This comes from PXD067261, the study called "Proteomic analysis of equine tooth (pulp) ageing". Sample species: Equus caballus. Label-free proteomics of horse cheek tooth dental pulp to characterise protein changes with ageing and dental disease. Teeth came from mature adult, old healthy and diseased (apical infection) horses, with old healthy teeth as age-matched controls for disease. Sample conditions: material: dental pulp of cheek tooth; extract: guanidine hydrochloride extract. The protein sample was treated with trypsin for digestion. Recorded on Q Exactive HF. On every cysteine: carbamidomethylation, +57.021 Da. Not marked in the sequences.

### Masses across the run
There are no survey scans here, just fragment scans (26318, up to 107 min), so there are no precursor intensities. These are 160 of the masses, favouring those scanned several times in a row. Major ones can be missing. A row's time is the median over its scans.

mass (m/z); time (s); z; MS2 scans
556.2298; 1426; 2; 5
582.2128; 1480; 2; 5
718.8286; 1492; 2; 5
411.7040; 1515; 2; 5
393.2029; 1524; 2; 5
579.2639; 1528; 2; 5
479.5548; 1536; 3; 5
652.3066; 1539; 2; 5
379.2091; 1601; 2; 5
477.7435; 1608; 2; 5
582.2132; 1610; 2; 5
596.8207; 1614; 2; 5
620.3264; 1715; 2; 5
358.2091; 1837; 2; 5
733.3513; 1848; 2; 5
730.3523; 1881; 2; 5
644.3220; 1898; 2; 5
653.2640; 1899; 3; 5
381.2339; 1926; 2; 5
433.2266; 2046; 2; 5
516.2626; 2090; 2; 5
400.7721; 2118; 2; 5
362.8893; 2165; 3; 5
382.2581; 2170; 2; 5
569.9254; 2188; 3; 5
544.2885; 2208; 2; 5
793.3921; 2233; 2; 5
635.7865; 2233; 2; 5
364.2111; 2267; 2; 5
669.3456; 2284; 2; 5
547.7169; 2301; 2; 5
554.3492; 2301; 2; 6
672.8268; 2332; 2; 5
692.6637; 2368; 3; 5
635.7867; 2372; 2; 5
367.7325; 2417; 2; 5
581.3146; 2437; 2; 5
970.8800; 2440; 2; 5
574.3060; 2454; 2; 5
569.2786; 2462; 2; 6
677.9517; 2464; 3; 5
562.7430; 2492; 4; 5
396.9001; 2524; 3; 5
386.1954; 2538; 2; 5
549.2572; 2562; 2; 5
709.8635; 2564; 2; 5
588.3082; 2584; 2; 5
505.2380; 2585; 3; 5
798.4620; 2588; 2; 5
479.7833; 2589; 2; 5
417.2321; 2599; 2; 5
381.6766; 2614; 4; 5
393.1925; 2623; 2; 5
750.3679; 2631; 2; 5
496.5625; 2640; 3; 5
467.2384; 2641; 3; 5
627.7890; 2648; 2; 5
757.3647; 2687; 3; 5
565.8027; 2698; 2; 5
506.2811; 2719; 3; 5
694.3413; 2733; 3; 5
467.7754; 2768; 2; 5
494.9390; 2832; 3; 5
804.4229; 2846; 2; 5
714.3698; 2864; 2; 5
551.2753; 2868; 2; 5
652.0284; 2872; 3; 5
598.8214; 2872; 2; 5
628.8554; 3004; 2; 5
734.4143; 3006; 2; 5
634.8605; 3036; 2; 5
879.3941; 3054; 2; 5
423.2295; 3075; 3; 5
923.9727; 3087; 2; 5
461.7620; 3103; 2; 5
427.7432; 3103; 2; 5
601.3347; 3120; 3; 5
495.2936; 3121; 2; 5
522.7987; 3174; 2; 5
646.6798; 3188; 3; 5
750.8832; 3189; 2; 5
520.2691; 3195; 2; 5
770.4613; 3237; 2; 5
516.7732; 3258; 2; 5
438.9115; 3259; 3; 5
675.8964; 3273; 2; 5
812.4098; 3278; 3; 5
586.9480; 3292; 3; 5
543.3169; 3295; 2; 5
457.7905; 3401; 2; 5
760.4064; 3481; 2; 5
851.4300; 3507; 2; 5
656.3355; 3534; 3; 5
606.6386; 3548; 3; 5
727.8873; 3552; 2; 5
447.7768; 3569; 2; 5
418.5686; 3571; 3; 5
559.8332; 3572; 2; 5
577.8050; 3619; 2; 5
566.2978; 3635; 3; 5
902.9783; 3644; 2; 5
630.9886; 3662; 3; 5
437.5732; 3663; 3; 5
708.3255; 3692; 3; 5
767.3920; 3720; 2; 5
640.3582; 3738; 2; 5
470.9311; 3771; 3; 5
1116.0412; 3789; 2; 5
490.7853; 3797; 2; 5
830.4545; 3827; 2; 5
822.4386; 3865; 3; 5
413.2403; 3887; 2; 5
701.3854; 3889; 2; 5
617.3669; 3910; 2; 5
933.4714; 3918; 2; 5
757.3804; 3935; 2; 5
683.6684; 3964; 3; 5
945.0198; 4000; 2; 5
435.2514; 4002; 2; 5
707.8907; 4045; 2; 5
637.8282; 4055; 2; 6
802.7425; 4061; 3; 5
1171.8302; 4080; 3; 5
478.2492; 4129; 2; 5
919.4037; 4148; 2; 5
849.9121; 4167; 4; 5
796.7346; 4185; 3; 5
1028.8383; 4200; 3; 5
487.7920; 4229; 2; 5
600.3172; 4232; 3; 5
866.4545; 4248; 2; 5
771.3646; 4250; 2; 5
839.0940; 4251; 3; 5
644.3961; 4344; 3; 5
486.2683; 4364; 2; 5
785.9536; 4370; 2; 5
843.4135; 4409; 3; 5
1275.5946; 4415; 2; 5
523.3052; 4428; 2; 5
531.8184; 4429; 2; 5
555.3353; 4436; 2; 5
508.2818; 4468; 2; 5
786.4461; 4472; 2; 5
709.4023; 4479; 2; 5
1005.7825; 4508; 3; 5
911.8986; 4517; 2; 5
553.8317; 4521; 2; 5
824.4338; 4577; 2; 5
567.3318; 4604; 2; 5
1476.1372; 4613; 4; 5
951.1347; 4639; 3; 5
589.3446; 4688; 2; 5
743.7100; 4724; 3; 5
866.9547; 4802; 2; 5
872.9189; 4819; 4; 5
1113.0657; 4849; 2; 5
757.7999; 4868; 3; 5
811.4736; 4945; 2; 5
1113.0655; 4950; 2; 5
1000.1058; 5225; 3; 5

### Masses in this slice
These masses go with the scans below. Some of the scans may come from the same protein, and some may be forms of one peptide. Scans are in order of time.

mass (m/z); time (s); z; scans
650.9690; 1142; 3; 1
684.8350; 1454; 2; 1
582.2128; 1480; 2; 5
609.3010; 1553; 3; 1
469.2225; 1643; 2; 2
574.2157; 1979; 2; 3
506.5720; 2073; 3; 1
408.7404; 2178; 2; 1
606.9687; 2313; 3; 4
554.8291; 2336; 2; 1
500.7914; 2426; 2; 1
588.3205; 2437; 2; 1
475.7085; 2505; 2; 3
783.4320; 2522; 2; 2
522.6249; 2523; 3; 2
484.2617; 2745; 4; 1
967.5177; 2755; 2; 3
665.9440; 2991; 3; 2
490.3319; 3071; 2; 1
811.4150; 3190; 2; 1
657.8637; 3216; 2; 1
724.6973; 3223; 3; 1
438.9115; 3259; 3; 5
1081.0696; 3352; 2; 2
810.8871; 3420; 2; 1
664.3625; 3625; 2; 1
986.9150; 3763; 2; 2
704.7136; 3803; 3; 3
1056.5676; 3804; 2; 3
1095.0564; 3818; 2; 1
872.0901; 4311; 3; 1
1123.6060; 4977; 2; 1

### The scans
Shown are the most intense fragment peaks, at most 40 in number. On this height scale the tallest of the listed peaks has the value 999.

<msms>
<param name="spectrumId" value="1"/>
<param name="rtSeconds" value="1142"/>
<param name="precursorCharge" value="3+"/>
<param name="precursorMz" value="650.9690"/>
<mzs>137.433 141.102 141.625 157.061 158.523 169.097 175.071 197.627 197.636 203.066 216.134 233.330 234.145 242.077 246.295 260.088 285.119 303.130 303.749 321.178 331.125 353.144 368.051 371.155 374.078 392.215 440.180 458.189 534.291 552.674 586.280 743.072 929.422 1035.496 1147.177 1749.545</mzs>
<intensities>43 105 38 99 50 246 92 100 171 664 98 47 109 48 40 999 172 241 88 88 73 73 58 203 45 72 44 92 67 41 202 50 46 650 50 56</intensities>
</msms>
Fragment assignments:
y2+ +SK: 234.145
y3+ +S: 321.178
y4+ +A: 392.215
y6+ +AA: 534.291
y11+: 1035.496
b2+ +SD: 203.066
b3+ +G: 260.088
b4+ +A: 331.125
y2-H2O+: 216.134
b3-H2O+: 242.077
a2+: 175.071
a4+: 303.130
internal AP-CO: 141.102
internal AP: 169.097
internal PASD: 371.155
internal PASDS: 458.189
internal PASDSK: 586.280
Interpretation: SDGAPASDSKPSSTEAAASSK (very likely, 90%)
From: Brain abundant membrane attached signal protein 1 (BASP1, A0A5F5PF14)

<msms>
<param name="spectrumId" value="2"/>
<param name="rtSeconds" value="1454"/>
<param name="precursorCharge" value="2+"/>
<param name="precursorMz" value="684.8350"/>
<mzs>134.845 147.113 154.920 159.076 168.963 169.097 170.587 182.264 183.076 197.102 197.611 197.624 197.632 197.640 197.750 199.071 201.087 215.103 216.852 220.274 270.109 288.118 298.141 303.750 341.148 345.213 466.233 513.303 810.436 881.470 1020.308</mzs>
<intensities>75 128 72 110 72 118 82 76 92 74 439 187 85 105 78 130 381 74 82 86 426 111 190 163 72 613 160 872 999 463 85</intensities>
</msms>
Fragment assignments:
y1+ +K: 147.113
y3+ +PT: 345.213
y5+ +PA: 513.303
y8+ +PAE: 810.436
y9+ +A: 881.470
b2+ +AS: 159.076
b3+ +E: 288.118
b3-H2O+: 270.109
b4-H2O+: 341.148
internal AP: 169.097
internal EA-H2O: 183.076
internal EA: 201.087
internal EAP: 298.141
internal PAEPA: 466.233
Interpretation: ASEAEAPAEPAPTK (near certain, 99%)
From: Brain abundant membrane attached signal protein 1 (BASP1, A0A5F5PF14)

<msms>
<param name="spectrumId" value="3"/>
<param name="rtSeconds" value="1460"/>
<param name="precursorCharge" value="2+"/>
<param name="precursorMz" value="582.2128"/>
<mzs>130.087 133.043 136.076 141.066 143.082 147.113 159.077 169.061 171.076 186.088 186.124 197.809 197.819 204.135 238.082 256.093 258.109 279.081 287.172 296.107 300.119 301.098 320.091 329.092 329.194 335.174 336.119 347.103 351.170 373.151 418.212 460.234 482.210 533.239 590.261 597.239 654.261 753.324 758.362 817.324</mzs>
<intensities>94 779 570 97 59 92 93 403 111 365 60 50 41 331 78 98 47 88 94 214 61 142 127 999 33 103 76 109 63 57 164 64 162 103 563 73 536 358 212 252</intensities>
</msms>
Fragment assignments:
y1+ +K: 147.113
y2+ +G: 204.135
y3+ +M[Oxidation]: 351.170
y4+ +M: 482.210
y5+ +D: 597.239
y6+ +G: 654.261
y7+ +Y: 817.324
b3+ +EGC: 347.103
y1-NH3+: 130.087
y2-H2O+: 186.124
y3-CH4SO+: 287.172
y4-CH4SO+: 418.212
y5-CH4SO+: 533.239
y6-CH4SO+: 590.261
y7-CH4SO+: 753.324
b2-H2O+: 169.061
b3-H2O+: 329.092
a2+: 159.077
internal YGD: 336.119
immonium C(cam): 133.043
immonium Y: 136.076
Interpretation: EGCYGDMM[Oxidation]GK (toss-up, 60%); EGCYGDM[Oxidation]MGK (toss-up, 40%)
Same sequence; the site is what is uncertain.
From: Versican core protein (VCAN, A0A5F5PVK6)

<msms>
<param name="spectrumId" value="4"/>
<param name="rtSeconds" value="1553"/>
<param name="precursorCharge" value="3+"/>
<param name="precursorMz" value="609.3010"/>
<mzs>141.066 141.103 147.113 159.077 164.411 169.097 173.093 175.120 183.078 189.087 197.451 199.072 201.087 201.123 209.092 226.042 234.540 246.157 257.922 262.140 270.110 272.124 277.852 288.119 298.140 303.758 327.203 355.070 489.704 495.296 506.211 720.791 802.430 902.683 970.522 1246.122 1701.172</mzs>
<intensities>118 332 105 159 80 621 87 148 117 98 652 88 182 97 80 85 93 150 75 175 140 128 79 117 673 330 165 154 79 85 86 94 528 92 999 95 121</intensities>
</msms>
Against scan 2, the neutral mass is about 457.23 Da heavier. Shared peaks include that scan's b2+, b3+ and y1+. Shifted by that mass: scan 2's y3+ to 802.430 (y7+ here), y5+ to 970.522 (y9+ here).
Fragment assignments:
y1+ +K: 147.113
y2+ +D: 262.140
y3++ +D: 189.087
y7+: 802.430
y9+ +PA: 970.522
b2+ +AS: 159.077
b3+ +E: 288.119
b2-H2O+: 141.066
b3-H2O+: 270.110
internal AEA: 272.124
internal EAP: 298.140
internal PTK: 327.203
internal PAPTK: 495.296
Interpretation: ASEAEAPAEPAPTKVDDK (very likely, 90%)
From: Brain abundant membrane attached signal protein 1 (BASP1, A0A5F5PF14)

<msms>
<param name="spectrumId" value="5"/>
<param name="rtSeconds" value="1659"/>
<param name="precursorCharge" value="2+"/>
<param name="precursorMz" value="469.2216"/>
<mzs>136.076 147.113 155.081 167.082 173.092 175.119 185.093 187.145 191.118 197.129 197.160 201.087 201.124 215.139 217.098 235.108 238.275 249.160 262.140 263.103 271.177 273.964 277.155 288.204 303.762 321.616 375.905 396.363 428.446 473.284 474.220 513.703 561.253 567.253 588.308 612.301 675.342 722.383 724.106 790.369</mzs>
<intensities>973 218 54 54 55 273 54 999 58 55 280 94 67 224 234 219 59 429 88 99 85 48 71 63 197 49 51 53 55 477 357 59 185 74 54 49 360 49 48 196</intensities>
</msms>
Fragment assignments:
y1+ +R: 175.119
y2+ +L: 288.204
y4+ +GQ: 473.284
y5+ +D: 588.308
y6+ +S: 675.342
y7+ +D: 790.369
b2+ +FD: 263.103
y2-NH3+: 271.177
a2+: 235.108
Interpretation: FDSDGQLR (near certain, 99%)
From: Phosphoenolpyruvate carboxykinase [GTP], mitochondrial (PCK2, A0A3Q2GWV9)

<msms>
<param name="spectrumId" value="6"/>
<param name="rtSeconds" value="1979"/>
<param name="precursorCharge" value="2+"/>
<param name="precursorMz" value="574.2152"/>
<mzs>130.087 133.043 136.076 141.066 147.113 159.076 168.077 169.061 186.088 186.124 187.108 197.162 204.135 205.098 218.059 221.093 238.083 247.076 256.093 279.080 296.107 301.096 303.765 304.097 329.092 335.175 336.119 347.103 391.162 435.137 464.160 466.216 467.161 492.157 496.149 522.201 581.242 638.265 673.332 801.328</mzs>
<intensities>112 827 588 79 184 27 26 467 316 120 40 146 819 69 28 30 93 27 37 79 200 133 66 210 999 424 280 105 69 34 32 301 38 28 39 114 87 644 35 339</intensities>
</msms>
Fragment assignments:
y1+ +K: 147.113
y2+ +G: 204.135
y3+ +M: 335.175
y4+ +M: 466.216
y5+ +D: 581.242
y6+ +G: 638.265
y7+ +Y: 801.328
b3+ +EGC: 347.103
y1-NH3+: 130.087
y2-H2O+: 186.124
y2-NH3+: 187.108
b2-H2O+: 169.061
b3-H2O+: 329.092
b4-H2O+: 492.157
a2+: 159.076
internal GC: 218.059
internal YG: 221.093
internal DM: 247.076
internal GDM: 304.097
internal YGD: 336.119
internal GDMM: 435.137
internal YGDM: 467.161
internal CYGD: 496.149
immonium C(cam): 133.043
immonium Y: 136.076
Interpretation: EGCYGDMMGK (near certain, 99%)
From: Versican core protein (VCAN, A0A5F5PVK6)

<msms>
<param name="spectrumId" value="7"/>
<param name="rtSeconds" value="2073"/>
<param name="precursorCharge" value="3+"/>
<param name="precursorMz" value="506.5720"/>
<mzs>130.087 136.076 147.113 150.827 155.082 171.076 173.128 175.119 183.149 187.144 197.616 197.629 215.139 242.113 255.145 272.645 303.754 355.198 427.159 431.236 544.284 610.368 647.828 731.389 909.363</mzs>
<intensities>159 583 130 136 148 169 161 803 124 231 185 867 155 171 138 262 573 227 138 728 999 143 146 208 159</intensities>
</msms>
Fragment assignments:
y1+ +R: 175.119
y5+: 431.236
y6+ +P[Oxidation]: 544.284
y6++: 272.645
internal P[Oxidation]GA: 242.113
Interpretation: GDGGP[Oxidation]P[Oxidation]GVTGFP[Oxidation]GAAGR (long shot, 35%)
From: Collagen type I alpha 2 chain (COL1A2, F6RTI8), if the peptide is right

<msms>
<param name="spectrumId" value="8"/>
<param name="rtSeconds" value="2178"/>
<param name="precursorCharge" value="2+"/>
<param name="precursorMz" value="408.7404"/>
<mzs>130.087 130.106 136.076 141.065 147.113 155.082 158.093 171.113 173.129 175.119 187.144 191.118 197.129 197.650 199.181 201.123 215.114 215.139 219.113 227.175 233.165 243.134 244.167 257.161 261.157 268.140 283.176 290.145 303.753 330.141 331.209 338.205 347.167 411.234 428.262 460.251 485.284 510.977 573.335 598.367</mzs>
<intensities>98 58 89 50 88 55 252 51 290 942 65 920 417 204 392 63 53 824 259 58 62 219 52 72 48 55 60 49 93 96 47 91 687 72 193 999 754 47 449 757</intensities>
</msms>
Fragment assignments:
y1+ +R: 175.119
y3+ +GV: 331.209
y4+ +P: 428.262
y5+ +G: 485.284
y6+ +L: 598.367
b2+ +AF: 219.113
y1-NH3+: 158.093
y2-NH3+: 257.161
y4-NH3+: 411.234
a2+: 191.118
internal GP: 155.082
internal LG: 171.113
Interpretation: AFLGPGVR (near certain, 99%)
From: Acyl-CoA thioesterase 4 (ACOT4, F6ULK6)

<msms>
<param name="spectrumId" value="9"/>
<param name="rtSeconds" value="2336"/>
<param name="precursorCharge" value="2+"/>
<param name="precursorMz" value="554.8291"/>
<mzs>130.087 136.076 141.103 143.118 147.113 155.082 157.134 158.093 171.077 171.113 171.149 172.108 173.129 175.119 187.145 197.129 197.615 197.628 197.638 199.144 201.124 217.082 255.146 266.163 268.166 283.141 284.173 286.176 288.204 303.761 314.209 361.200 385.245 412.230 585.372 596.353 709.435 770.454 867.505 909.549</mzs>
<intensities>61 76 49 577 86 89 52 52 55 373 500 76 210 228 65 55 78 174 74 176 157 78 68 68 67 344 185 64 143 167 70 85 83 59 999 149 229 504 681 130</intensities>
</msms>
Fragment assignments:
y1+ +R: 175.119
y2+ +L: 288.204
y5+ +PVT: 585.372
y7+ +GQ: 770.454
y8+ +P: 867.505
b2+ +GL: 171.113
y1-NH3+: 158.093
a2+: 143.118
internal PG: 155.082
internal VT-CO: 173.129
internal PV: 197.129
internal VT: 201.124
internal PGQ: 283.141
internal VTL: 314.209
Interpretation: GLAPGQPVTLR (near certain, 99%)
From: Acyl-CoA thioesterase 4 (ACOT4, F6ULK6)
Another precursor seems to contribute: VVSILAIQHK (2+, m/z 554.35): y1+ 147.113, b2+ 199.144, y2+ 284.173, b3+ 286.176, y3+ 412.230, y5+ 596.353, y6+ 709.435, y8+ 909.549

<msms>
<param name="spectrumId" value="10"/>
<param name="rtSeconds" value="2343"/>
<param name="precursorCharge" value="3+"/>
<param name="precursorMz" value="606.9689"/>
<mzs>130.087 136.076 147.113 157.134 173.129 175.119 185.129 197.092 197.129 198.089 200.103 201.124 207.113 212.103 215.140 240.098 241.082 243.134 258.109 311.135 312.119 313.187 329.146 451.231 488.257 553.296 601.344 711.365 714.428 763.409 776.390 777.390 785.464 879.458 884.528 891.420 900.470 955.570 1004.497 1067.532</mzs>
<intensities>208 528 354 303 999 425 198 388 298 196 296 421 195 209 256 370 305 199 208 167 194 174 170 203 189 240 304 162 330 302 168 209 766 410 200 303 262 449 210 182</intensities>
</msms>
Fragment assignments:
y1+ +K: 147.113
y5+: 553.296
y7+ +SA: 711.365
y9+ +PA: 879.458
y11+ +ST: 1067.532
b2+ +LS: 201.124
y1-NH3+: 130.087
a2+: 173.129
immonium Y: 136.076
Interpretation: LSLEGDHSTPASAYGSVK (very likely, 90%)
From: Annexin (ANXA2, A0A9L0RJG1)
Another precursor seems to contribute: IAQLEEQLDNETKER (3+, m/z 605.98): y1+ 175.119, b2+ 185.129, b3+ 313.187, y6+ 776.390, y7+ 891.420, y8+ 1004.497

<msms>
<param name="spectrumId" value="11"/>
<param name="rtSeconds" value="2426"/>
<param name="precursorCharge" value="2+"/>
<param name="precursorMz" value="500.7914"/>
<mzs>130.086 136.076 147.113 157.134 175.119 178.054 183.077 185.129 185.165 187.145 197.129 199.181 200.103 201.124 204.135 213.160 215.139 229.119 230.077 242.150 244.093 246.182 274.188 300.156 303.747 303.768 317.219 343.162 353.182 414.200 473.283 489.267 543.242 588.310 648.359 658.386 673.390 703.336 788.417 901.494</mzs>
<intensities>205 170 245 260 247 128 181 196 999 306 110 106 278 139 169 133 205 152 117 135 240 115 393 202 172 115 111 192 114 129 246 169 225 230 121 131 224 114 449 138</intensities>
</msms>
Fragment assignments:
y1+ +K: 147.113
y2+ +V: 246.182
y4+ +NE: 489.267
y6+ +AL: 673.390
y7+ +D: 788.417
y8+ +L: 901.494
b2+ +VL: 213.160
y1-NH3+: 130.086
a2+: 185.165
internal LDA: 300.156
internal NEV: 343.162
internal DALN: 414.200
Interpretation: VLDALNEVK (very likely, 90%)
From: Carbonic anhydrase (CA1, F6ZBG0)

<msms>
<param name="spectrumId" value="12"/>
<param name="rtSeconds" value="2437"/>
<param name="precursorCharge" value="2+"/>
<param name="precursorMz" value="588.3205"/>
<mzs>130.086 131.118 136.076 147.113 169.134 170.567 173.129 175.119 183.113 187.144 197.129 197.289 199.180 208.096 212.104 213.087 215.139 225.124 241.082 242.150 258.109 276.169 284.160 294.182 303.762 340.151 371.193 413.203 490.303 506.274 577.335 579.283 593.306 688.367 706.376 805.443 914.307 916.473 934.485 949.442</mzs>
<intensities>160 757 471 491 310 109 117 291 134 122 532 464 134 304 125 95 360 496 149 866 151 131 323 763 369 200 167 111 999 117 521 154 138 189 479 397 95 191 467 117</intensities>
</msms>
Fragment assignments:
y1+ +K: 147.113
y2+ +F: 294.182
y4+ +PV: 490.303
y5+ +S: 577.335
y6+ +E: 706.376
y7+ +V: 805.443
y8+ +E: 934.485
b2+ +IQ: 242.150
b3+ +E: 371.193
y1-NH3+: 130.086
y2-H2O+: 276.169
y6-H2O+: 688.367
y8-H2O+: 916.473
b2-NH3+: 225.124
internal PV-CO: 169.134
internal PV: 197.129
internal QE: 258.109
internal SPV: 284.160
internal VESP: 413.203
Interpretation: IQEVESPVFK (near certain, 99%)
From: Phosphate transporter (SLC20A2, A0A3Q2IET6)

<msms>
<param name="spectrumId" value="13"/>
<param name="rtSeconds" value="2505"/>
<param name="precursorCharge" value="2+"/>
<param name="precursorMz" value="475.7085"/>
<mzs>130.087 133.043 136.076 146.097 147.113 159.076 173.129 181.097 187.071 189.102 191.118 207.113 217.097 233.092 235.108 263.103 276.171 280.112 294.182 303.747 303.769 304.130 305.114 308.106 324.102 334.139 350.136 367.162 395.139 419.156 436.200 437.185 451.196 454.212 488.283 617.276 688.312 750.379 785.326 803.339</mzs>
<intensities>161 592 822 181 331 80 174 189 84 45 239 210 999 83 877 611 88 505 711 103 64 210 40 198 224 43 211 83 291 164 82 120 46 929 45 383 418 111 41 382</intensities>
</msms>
Fragment assignments:
y1+ +K: 147.113
y2+ +F: 294.182
y3+ +C: 454.212
y4+ +Y: 617.276
y5+ +A: 688.312
y6+ +D: 803.339
b2+ +FD: 263.103
b3+ +A: 334.139
y1-NH3+: 130.087
y2-H2O+: 276.171
y3-H2O+: 436.200
y3-NH3+: 437.185
y6-H2O+: 785.326
a2+: 235.108
internal DA-CO: 159.076
internal DA: 187.071
internal CF-CO: 280.112
internal CF: 308.106
internal YC: 324.102
internal DAY: 350.136
internal AYC: 395.139
immonium C(cam): 133.043
immonium Y: 136.076
Interpretation: FDAYCFK (near certain, 99%)
From: Versican core protein (VCAN, A0A5F5PVK6)

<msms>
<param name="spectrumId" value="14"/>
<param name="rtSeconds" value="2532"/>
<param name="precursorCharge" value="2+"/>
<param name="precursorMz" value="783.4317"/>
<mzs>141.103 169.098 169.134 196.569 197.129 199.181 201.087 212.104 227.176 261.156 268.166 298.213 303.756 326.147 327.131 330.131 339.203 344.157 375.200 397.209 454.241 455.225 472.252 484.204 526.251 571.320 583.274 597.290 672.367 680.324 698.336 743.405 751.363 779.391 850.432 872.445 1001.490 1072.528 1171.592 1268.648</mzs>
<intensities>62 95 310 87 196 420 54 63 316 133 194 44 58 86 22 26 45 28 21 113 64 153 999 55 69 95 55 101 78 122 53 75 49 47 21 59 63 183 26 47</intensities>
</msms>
Fragment assignments:
y2+ +NK: 261.156
y3+ +N: 375.200
y4+ +P: 472.252
y5+ +V: 571.320
y6+ +T: 672.367
y7+ +A: 743.405
y8+ +E: 872.445
y9+ +E: 1001.490
y10+ +A: 1072.528
y11+ +V: 1171.592
y12+ +P: 1268.648
b2+ +LI: 227.176
b3+ +A: 298.213
y4-H2O+: 454.241
y4-NH3+: 455.225
a2+: 199.181
internal AP-CO: 141.103
internal AP: 169.098
internal PV-CO: 169.134
internal PV: 197.129
internal AE: 201.087
internal PN: 212.104
internal APV: 268.166
internal PNN: 326.147
internal AEE: 330.131
internal APVA: 339.203
internal PVAE: 397.209
internal PVAEE: 526.251
internal PVAEEA: 597.290
Interpretation: LIAPVAEEATVPNNK (near certain, 99%)
From: L-lactate dehydrogenase (LDHB, A0A3Q2LJK9)

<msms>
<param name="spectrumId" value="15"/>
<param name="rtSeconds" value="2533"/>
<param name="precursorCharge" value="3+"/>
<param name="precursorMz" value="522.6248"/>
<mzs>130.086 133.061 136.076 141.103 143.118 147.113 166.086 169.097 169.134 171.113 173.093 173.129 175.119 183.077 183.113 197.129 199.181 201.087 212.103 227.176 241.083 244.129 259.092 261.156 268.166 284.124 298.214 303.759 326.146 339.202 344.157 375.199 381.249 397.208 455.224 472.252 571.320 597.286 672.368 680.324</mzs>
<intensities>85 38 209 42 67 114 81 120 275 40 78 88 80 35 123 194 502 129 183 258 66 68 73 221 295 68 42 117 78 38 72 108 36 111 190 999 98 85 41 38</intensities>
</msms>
The same neutral mass as scan 14, in a different charge state and at about the same time. Recurring here: that scan's b2+, b3+, y2+, y3+, y4+, y5+ and y6+.
Fragment assignments:
y1+ +K: 147.113
y2+ +N: 261.156
y3+ +N: 375.199
y4+ +P: 472.252
y5+ +V: 571.320
y6+ +T: 672.368
b2+ +LI: 227.176
b3+ +A: 298.214
y1-NH3+: 130.086
y2-NH3+: 244.129
y4-NH3+: 455.224
a2+: 199.181
internal AP-CO: 141.103
internal VA-CO: 143.118
internal AP: 169.097
internal PV-CO: 169.134
internal VA: 171.113
internal AT: 173.093
internal AE-H2O: 183.077
internal PV: 197.129
internal AE: 201.087
internal PN: 212.103
internal EE-H2O: 241.083
internal EE: 259.092
internal APV: 268.166
internal PNN: 326.146
internal APVA: 339.202
internal IAPV: 381.249
internal PVAE: 397.208
internal PVAEEA: 597.286
Interpretation: LIAPVAEEATVPNNK (near certain, 99%)
From: L-lactate dehydrogenase (LDHB, A0A3Q2LJK9)

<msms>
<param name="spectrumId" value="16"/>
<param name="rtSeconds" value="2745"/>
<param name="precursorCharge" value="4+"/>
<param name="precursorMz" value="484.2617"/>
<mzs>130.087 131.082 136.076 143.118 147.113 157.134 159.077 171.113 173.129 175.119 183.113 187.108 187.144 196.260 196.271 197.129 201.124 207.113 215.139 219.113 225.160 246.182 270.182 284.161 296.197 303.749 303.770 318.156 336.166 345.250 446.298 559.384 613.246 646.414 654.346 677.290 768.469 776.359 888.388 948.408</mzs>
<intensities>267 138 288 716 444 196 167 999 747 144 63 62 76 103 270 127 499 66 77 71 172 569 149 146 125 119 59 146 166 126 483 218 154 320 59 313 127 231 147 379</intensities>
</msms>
Fragment assignments:
y1+ +K: 147.113
y2+ +V: 246.182
y3+ +V: 345.250
y3++: 173.129
y4+ +T: 446.298
y5+ +L: 559.384
y6+ +S: 646.414
b2+ +VA: 171.113
b3+ +V: 270.182
y1-NH3+: 130.087
y4-NH3++: 215.139
a2+: 143.118
internal AS-CO: 131.082
internal AS: 159.077
internal SL-H2O: 183.113
internal VP: 197.129
internal SL: 201.124
internal PTH-H2O: 318.156
internal PTH: 336.166
internal PEDVGD: 613.246
internal PTHPED: 677.290
Interpretation: VAVPTHPEDVGDASLTVVK (very likely, 90%)
From: Versican core protein (VCAN, A0A5F5PVK6)

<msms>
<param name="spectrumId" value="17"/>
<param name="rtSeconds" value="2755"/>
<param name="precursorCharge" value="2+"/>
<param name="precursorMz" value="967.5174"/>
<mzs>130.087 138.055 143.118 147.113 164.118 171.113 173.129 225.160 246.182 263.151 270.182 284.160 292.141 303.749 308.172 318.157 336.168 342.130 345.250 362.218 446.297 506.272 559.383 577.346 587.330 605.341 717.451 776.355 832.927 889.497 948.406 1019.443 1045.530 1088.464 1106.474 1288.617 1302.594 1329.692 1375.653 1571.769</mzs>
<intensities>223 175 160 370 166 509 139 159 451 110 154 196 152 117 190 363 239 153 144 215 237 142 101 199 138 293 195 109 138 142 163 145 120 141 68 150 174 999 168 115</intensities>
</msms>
The same neutral mass as scan 16, in a different charge state and at about the same time. The peaks in common include scan 16's b2+, b3+, y1+, y2+, y3+, y4+ and y5+.
Fragment assignments:
y1+ +K: 147.113
y2+ +V: 246.182
y3+ +V: 345.250
y4+ +T: 446.297
y5+ +L: 559.383
y7+ +AS: 717.451
y9+ +GD: 889.497
y13+: 1329.692
y16++ +PTH: 832.927
b2+ +VA: 171.113
b3+ +V: 270.182
b6+ +PTH: 605.341
b10+: 1045.530
b13+ +GDA: 1288.617
b14+ +S: 1375.653
y1-NH3+: 130.087
b6-H2O+: 587.330
b16-H2O+: 1571.769
a2+: 143.118
a6+: 577.346
internal PTH-H2O: 318.157
internal PTH: 336.168
internal PED: 342.130
Interpretation: VAVPTHPEDVGDASLTVVK (near certain, 99%)
From: Versican core protein (VCAN, A0A5F5PVK6)

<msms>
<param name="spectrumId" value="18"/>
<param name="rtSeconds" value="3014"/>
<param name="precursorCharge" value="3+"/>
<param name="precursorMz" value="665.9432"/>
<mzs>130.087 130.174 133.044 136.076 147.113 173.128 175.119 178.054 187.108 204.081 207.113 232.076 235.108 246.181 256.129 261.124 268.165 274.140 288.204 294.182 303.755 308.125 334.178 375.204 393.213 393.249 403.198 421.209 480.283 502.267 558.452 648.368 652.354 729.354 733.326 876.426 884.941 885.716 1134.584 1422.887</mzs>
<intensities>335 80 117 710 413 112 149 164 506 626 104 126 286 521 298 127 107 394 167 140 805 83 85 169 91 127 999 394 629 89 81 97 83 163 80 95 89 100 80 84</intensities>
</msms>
Fragment assignments: nothing assigned
Interpretation: no peptide assigned

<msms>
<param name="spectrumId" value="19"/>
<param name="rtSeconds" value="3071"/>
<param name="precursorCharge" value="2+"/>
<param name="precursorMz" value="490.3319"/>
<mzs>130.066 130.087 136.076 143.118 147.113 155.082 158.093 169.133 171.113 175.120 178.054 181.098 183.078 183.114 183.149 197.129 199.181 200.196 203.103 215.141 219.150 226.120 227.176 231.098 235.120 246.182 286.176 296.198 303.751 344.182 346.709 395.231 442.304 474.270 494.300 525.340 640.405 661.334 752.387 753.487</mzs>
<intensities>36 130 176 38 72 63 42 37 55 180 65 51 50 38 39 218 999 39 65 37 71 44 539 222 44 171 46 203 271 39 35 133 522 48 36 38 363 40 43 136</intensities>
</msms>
Fragment assignments:
y1+ +K: 147.113
y2+ +V: 246.182
y4+ +PV: 442.304
y6+ +PT: 640.405
y7+ +L: 753.487
b2+ +LL: 227.176
y1-NH3+: 130.087
y5-H2O+: 525.340
a2+: 199.181
internal PV-CO: 169.133
internal PV: 197.129
internal PVV: 296.198
internal PTPV: 395.231
internal PTPVV: 494.300
Interpretation: LLLPTPVVK (near certain, 99%)
From: Cell division cycle and apoptosis regulator protein 1 (CCAR1, F6XN96)

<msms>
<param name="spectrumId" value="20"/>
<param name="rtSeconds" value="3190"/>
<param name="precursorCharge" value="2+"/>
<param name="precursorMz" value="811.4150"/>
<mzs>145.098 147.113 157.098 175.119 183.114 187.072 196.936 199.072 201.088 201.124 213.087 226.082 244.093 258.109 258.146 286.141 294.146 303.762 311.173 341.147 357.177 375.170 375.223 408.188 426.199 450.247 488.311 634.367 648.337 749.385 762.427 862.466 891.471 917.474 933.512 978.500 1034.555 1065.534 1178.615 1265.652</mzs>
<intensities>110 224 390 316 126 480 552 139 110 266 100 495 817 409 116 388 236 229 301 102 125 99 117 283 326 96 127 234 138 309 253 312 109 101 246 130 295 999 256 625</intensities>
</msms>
Fragment assignments:
y1+ +R: 175.119
y3+ +QF: 450.247
y5+ +LA: 634.367
y6+ +Q: 762.427
y7+ +E: 891.471
y8+ +S: 978.500
y9+ +S: 1065.534
y10+ +I: 1178.615
y11+ +S: 1265.652
b2+ +EN: 244.093
b3+ +I: 357.177
b2-H2O+: 226.082
b4-H2O+: 426.199
internal IS-H2O: 183.114
internal IS: 201.124
internal EQ: 258.109
Interpretation: ENISISSEQLAQFR (near certain, 99%)
From: Carbonic anhydrase (CA1, F6ZBG0)

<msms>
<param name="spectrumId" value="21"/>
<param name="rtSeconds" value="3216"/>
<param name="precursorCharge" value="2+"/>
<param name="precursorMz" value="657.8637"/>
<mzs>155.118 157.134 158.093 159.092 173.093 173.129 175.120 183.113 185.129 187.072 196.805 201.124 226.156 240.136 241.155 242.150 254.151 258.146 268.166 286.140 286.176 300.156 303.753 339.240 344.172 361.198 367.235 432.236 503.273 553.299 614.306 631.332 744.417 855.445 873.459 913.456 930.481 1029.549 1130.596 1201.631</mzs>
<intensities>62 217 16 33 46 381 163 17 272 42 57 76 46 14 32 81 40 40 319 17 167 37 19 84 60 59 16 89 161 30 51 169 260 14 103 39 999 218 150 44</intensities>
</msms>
Fragment assignments:
y1+ +R: 175.120
y2+ +W: 361.198
y3+ +A: 432.236
y4+ +A: 503.273
y5+ +Q: 631.332
y6+ +L: 744.417
y7+ +E: 873.459
y8+ +G: 930.481
y9+ +V: 1029.549
y10+ +T: 1130.596
y11+ +A: 1201.631
b2+ +LA: 185.129
b3+ +T: 286.176
y1-NH3+: 158.093
y2-NH3+: 344.172
y5-NH3+: 614.306
y7-H2O+: 855.445
y8-NH3+: 913.456
b3-H2O+: 268.166
b4-H2O+: 367.235
b6-H2O+: 553.299
a2+: 157.134
internal AT: 173.093
internal TV-CO: 173.129
internal TV-H2O: 183.113
internal GE: 187.072
internal TV: 201.124
internal TVG-H2O: 240.136
internal LQ: 242.150
internal TVG: 258.146
internal VGE: 286.140
internal GEL: 300.156
immonium W: 159.092
Interpretation: LATVGELQAAWR (near certain, 99%)
From: Versican core protein (VCAN, A0A5F5PVK6)

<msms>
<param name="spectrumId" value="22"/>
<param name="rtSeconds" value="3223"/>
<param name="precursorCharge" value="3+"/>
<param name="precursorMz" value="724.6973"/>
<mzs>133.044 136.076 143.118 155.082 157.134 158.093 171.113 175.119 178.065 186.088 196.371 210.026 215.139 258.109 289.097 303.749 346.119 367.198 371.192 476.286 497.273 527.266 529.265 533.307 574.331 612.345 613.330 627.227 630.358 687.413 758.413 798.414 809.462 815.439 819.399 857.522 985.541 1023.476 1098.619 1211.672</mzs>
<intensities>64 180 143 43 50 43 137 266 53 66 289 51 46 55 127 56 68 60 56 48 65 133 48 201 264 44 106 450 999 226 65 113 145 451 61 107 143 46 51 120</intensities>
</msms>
Fragment assignments:
y1+ +R: 175.119
y4+ +STL: 476.286
y5+ +G: 533.307
y6+ +P: 630.358
y7+ +Q: 758.413
y8+ +G: 815.439
y10+ +GL: 985.541
b2+ +LG: 171.113
b6+: 529.265
y1-NH3+: 158.093
y6-H2O+: 612.345
y6-NH3+: 613.330
y7-NH3++: 371.192
y8-NH3+: 798.414
a2+: 143.118
internal PG: 155.082
internal QG: 186.088
internal TL: 215.139
internal QE: 258.109
internal CQ: 289.097
internal CQG: 346.119
immonium C(cam): 133.044
Interpretation: LGDSGVQELCQGLGQPGSTLR (very likely, 90%)
From: Ribonuclease inhibitor (RNH1, A0A3Q2GW51)

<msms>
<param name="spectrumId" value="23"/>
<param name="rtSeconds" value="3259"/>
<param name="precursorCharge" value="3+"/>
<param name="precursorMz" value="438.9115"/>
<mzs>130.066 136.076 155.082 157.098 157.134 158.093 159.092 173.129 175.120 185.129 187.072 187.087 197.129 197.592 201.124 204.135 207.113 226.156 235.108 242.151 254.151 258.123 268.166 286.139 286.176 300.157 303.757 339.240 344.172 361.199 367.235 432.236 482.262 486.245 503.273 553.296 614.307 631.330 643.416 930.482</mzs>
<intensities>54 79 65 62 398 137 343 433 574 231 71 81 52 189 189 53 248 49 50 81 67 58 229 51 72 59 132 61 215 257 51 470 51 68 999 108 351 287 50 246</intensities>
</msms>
Same neutral mass as scan 21, at another charge. The peaks in common include that scan's b2+, b3+, y1+, y2+, y3+, y4+, y5+ and y8+.
Fragment assignments:
y1+ +R: 175.120
y2+ +W: 361.199
y3+ +A: 432.236
y4+ +A: 503.273
y5+ +Q: 631.330
y8+ +GEL: 930.482
b2+ +LA: 185.129
b3+ +T: 286.176
y1-NH3+: 158.093
y2-NH3+: 344.172
y4-NH3+: 486.245
y5-NH3+: 614.307
b3-H2O+: 268.166
b4-H2O+: 367.235
b6-H2O+: 553.296
a2+: 157.134
internal VG: 157.098
internal TV-CO: 173.129
internal GE: 187.072
internal TV: 201.124
internal LQ: 242.151
internal AW: 258.123
internal VGE: 286.139
internal GEL: 300.157
immonium W: 159.092
Interpretation: LATVGELQAAWR (near certain, 99%)
From: Versican core protein (VCAN, A0A5F5PVK6)

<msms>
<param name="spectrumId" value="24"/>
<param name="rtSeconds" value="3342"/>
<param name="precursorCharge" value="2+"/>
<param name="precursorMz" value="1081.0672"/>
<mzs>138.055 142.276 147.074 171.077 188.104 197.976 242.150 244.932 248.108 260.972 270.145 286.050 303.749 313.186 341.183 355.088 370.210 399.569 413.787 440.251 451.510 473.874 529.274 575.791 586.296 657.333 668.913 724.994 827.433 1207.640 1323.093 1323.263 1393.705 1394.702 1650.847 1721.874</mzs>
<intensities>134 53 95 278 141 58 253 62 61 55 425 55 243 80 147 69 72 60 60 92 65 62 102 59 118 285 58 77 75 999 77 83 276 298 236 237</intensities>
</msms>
Fragment assignments:
y5+: 529.274
y6+ +G: 586.296
y7+ +A: 657.333
y9+ +GI: 827.433
y13+: 1207.640
y15+ +GE: 1393.705
y18+ +GSL: 1650.847
y19+ +A: 1721.874
b4+: 341.183
b5+ +V: 440.251
a4+: 313.186
internal P[Oxidation]G: 171.077
internal GIA: 242.150
internal P[Oxidation]GV: 270.145
y15+ iso1: 1394.702
Interpretation: GLP[Oxidation]GVAGSLGEP[Oxidation]GPLGIAGP[Oxidation]P[Oxidation]GAR (long shot, 35%)
From: Collagen type I alpha 2 chain (COL1A2, F6RTI8), if the peptide is right

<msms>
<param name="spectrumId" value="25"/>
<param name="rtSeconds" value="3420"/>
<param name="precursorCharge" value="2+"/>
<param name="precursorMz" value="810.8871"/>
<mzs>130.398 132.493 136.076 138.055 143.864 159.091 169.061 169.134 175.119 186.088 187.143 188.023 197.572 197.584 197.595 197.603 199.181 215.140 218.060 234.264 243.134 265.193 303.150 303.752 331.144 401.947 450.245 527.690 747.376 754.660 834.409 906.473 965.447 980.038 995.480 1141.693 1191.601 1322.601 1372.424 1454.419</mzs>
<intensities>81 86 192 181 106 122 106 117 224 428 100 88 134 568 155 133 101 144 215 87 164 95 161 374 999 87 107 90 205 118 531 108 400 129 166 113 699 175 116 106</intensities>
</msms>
Fragment assignments:
y1+ +R: 175.119
y3+ +FQ: 450.245
y6+ +PAE: 747.376
y7+ +S: 834.409
y8+ +M: 965.447
y11+ +GNW: 1322.601
b2+ +GQ: 186.088
b2-NH3+: 169.061
immonium W: 159.091
Interpretation: GQLGNWMSPAEFQR (near certain, 99%)
From: Phosphoenolpyruvate carboxykinase [GTP], mitochondrial (PCK2, A0A3Q2GWV9)

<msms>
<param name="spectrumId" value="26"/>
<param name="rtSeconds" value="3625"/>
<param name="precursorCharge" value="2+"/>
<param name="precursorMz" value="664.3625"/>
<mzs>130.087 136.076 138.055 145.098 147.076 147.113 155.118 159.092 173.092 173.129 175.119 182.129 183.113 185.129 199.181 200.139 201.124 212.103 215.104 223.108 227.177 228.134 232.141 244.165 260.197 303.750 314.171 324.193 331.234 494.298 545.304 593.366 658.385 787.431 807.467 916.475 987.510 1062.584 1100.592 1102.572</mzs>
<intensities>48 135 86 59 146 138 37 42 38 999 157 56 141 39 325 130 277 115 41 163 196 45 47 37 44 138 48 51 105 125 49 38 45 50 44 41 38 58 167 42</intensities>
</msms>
Fragment assignments:
y1+ +R: 175.119
y2+ +G: 232.141
y5+ +ALE: 545.304
y7+ +LE: 787.431
y8+ +E: 916.475
y9+ +A: 987.510
y10+ +L: 1100.592
b2+ +QV: 228.134
b3-NH3+: 324.193
a2+: 200.139
Interpretation: QVLAELEALEGR (very likely, 90%)
From: Phosphoenolpyruvate carboxykinase [GTP], mitochondrial (PCK2, A0A3Q2GWV9)
Another precursor seems to contribute: TVTAM[Oxidation]DVVYALK (2+, m/z 663.85): y1+ 147.113, b2+ 201.124, y2+ 260.197, y3+ 331.234, y4+ 494.298, y5+ 593.366, y7+ 807.467

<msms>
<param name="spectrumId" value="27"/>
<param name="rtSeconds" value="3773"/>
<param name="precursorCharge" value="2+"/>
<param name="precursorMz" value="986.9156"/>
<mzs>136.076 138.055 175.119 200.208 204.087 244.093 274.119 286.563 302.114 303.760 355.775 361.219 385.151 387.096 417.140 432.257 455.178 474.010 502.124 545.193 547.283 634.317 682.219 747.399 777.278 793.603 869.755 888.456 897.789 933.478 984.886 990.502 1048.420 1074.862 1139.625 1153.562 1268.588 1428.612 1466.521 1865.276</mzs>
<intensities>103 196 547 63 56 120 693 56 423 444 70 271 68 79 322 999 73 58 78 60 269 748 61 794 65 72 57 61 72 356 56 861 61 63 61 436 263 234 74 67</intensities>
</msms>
Fragment assignments:
y1+ +R: 175.119
y3+ +SV: 361.219
y4+ +A: 432.257
y5+ +D: 547.283
y6+ +S: 634.317
y7+ +L: 747.399
y8+ +W: 933.478
y9+ +G: 990.502
y10+ +Y: 1153.562
y11+ +D: 1268.588
y12+ +C: 1428.612
b3+ +N[Ammonia-loss]GF: 302.114
b4+ +D: 417.140
a3+: 274.119
internal DQ: 244.093
immonium Y: 136.076
Interpretation: N[Ammonia-loss]GFDQCDYGWLSDASVR (likely, 70%)
From: Versican core protein (VCAN, A0A5F5PVK6), if the peptide is right

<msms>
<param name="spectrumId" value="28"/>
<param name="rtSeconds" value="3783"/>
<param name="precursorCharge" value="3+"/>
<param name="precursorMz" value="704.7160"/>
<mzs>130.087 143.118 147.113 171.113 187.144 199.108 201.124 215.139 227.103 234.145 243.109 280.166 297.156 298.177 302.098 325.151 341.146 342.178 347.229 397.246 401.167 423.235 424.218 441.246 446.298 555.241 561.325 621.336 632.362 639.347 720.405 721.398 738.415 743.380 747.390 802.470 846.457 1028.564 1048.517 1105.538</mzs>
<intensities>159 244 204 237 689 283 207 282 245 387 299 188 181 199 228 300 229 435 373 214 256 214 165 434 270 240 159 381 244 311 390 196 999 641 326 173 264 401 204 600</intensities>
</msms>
Fragment assignments:
y1+ +K: 147.113
y2+ +S: 234.145
y3+ +L: 347.229
y4+ +V: 446.298
y5+ +D: 561.325
y6+ +A: 632.362
y7+ +D: 747.390
y8+ +V: 846.457
y10+ +SD: 1048.517
y11+ +G: 1105.538
b2+ +QN: 243.109
b3+ +V: 342.178
b4+ +V: 441.246
b6+ +PT: 639.347
b7+ +V: 738.415
y1-NH3+: 130.087
y4-NH3++: 215.139
b3-NH3+: 325.151
b4-H2O+: 423.235
b4-NH3+: 424.218
b6-H2O+: 621.336
b7-H2O+: 720.405
internal VA-CO: 143.118
internal VA: 171.113
internal PT: 199.108
internal TV: 201.124
internal VPT-H2O: 280.166
internal VPT: 298.177
internal DAD: 302.098
internal VVPT: 397.246
internal DVDA: 401.167
Interpretation: QNVVPTVVAVGSDVDADVLSK (near certain, 99%)
From: Collagen alpha-2(VI) chain (COL6A2, A0A9L0T114)

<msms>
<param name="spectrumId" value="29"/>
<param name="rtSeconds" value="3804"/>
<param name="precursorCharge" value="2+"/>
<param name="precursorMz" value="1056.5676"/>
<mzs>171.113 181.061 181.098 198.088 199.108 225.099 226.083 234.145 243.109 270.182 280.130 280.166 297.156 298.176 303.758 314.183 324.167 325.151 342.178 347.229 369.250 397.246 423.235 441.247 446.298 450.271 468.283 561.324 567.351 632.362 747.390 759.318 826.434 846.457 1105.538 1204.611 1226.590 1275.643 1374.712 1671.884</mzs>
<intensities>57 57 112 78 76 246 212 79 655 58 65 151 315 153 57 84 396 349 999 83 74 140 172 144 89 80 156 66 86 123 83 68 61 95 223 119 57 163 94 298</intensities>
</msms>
Same neutral mass as scan 28, in a different charge state and at about the same time. Shared peaks include scan 28's y2+, y3+, y4+, y5+, y6+, y7+, y8+ and y11+.
Fragment assignments:
y2+ +SK: 234.145
y3+ +L: 347.229
y4+ +V: 446.298
y5+ +D: 561.324
y6+ +A: 632.362
y7+ +D: 747.390
y8+ +V: 846.457
y11+ +GSD: 1105.538
y12+ +V: 1204.611
y13+ +A: 1275.643
y14+ +V: 1374.712
y17+ +PTV: 1671.884
b2+ +QN: 243.109
b3+ +V: 342.178
b4+ +V: 441.247
b2-H2O+: 225.099
b2-NH3+: 226.083
b3-H2O+: 324.167
b3-NH3+: 325.151
b4-H2O+: 423.235
a3+: 314.183
internal VA: 171.113
internal PT-H2O: 181.098
internal PT: 199.108
internal VVA: 270.182
internal VPT-H2O: 280.166
internal VPT: 298.176
internal VVAV: 369.250
internal VVPT: 397.246
internal PTVVA: 468.283
internal PTVVAV: 567.351
Interpretation: QNVVPTVVAVGSDVDADVLSK (near certain, 99%)
From: Collagen alpha-2(VI) chain (COL6A2, A0A9L0T114)

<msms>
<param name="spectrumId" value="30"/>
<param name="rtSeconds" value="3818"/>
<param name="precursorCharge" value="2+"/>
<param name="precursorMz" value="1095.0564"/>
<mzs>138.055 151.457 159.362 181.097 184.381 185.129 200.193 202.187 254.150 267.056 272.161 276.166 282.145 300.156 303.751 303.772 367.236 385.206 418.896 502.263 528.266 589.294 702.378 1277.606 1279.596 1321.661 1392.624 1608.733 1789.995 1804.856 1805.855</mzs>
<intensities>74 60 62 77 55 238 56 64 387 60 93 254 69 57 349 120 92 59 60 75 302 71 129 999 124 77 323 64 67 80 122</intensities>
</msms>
Fragment assignments:
y2+ +TR: 276.166
y4+ +PE: 502.263
y5+ +S: 589.294
y6+ +I: 702.378
y11+: 1277.606
y12+ +D: 1392.624
y16+: 1804.856
b2+ +LA: 185.129
b3+ +S: 272.161
b3-H2O+: 254.150
b4-H2O+: 367.236
internal PTT-H2O: 282.145
internal PTT: 300.156
internal PTTLD: 528.266
y16+ iso1: 1805.855
Interpretation: LASLPTTLDPAEYDISPETR (very likely, 90%)
From: NADH dehydrogenase [ubiquinone] 1 beta subcomplex subunit 4 (NDUFB4, A0A5F5Q3R4)

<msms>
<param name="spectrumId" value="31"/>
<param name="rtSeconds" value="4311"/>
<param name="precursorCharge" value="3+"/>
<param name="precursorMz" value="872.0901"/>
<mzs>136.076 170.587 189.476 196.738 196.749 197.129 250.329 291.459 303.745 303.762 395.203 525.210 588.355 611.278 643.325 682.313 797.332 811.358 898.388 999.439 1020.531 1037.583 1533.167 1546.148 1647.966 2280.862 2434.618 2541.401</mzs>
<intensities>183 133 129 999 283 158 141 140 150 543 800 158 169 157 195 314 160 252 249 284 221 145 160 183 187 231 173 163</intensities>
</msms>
Fragment assignments:
y3+ +YGR: 395.203
y5+ +TD: 611.278
y6+ +A: 682.313
y7+ +E: 811.358
y8+ +S: 898.388
y9+ +T: 999.439
b6+: 643.325
immonium Y: 136.076
Interpretation: LSEAEILENQDLFLTSEATDYGR (very likely, 90%)
From: Reticulocalbin-2 (RCN2, A0A3Q2HWB7)

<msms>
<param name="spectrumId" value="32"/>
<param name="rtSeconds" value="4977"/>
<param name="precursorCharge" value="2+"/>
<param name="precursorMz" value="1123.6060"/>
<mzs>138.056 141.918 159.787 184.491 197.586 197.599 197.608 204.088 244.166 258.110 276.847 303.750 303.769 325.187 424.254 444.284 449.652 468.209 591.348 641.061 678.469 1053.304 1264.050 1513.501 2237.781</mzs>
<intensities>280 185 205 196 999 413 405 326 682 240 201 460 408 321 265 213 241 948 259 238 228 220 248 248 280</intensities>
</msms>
Fragment assignments:
y2+ +PK: 244.166
y4+ +SL: 444.284
y5+ +F: 591.348
b3+ +EGA: 258.110
b5-H2O+: 468.209
Interpretation: EGALDLSGLGAIDTTQLFSLPK (toss-up, 60%)
From: Phosphoenolpyruvate carboxykinase [GTP], mitochondrial (PCK2, A0A3Q2GWV9), if the peptide is right

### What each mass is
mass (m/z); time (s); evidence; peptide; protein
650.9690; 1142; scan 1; SDGAPASDSKPSSTEAAASSK; BASP1
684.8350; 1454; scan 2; ASEAEAPAEPAPTK; BASP1
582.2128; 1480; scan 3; EGCYGDMM[Oxidation]GK (site uncertain); VCAN
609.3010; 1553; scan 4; ASEAEAPAEPAPTKVDDK; BASP1
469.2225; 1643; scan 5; FDSDGQLR; PCK2
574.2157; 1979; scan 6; EGCYGDMMGK; VCAN
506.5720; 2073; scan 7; GDGGP[Oxidation]P[Oxidation]GVTGFP[Oxidation]GAAGR (only a guess); COL1A2, if the peptide is right
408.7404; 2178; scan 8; AFLGPGVR; ACOT4
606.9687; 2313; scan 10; LSLEGDHSTPASAYGSVK; ANXA2
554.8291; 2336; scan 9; GLAPGQPVTLR; ACOT4
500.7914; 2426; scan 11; VLDALNEVK; CA1
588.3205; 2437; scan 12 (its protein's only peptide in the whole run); IQEVESPVFK; SLC20A2 (rests on one peptide)
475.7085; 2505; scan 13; FDAYCFK; VCAN
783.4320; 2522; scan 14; LIAPVAEEATVPNNK; LDHB
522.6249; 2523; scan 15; LIAPVAEEATVPNNK; LDHB
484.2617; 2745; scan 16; VAVPTHPEDVGDASLTVVK; VCAN
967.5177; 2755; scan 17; VAVPTHPEDVGDASLTVVK; VCAN
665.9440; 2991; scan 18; no label; -
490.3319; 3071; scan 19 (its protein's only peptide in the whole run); LLLPTPVVK; CCAR1 (rests on one peptide)
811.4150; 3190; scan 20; ENISISSEQLAQFR; CA1
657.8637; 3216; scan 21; LATVGELQAAWR; VCAN
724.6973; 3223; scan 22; LGDSGVQELCQGLGQPGSTLR; RNH1
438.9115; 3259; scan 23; LATVGELQAAWR; VCAN
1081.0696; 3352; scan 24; GLP[Oxidation]GVAGSLGEP[Oxidation]GPLGIAGP[Oxidation]P[Oxidation]GAR (only a guess); COL1A2, if the peptide is right
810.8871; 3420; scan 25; GQLGNWMSPAEFQR; PCK2
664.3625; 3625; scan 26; QVLAELEALEGR; PCK2
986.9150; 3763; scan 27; N[Ammonia-loss]GFDQCDYGWLSDASVR (uncertain); VCAN, if the peptide is right
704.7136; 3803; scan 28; QNVVPTVVAVGSDVDADVLSK; COL6A2
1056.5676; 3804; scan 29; QNVVPTVVAVGSDVDADVLSK; COL6A2
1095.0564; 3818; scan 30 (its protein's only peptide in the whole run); LASLPTTLDPAEYDISPETR; NDUFB4 (rests on one peptide)
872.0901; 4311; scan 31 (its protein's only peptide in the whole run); LSEAEILENQDLFLTSEATDYGR; RCN2 (rests on one peptide)
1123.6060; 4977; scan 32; EGALDLSGLGAIDTTQLFSLPK (uncertain); PCK2, if the peptide is right

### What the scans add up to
- Scans 1, 2 and 4: 3 peptides of Brain abundant membrane attached signal protein 1 (BASP1, A0A5F5PF14). These scans cover residues 130-147 and 170-190 of its 233 residues.
- Scans 3, 6, 13, 16, 17, 21 and 23: 4 peptides of Versican core protein (VCAN, A0A5F5PVK6). These scans cover residues 102-120, 216-225, 278-289 and 342-348 of its 3400 residues. Scan 27 may belong here too.
- Scans 5, 25 and 26: 3 peptides of Phosphoenolpyruvate carboxykinase [GTP], mitochondrial (PCK2, A0A3Q2GWV9). These scans cover residues 135-148, 341-348 and 631-642 of its 646 residues. Scan 32 may belong here too.
- Scans 8 and 9: 2 peptides of Acyl-CoA thioesterase 4 (ACOT4, F6ULK6). These scans cover residues 25-35 and 128-135 of its 421 residues.
- Scans 11 and 20: 2 peptides of Carbonic anhydrase (CA1, F6ZBG0). These scans cover residues 161-169 and 215-228 of its 261 residues.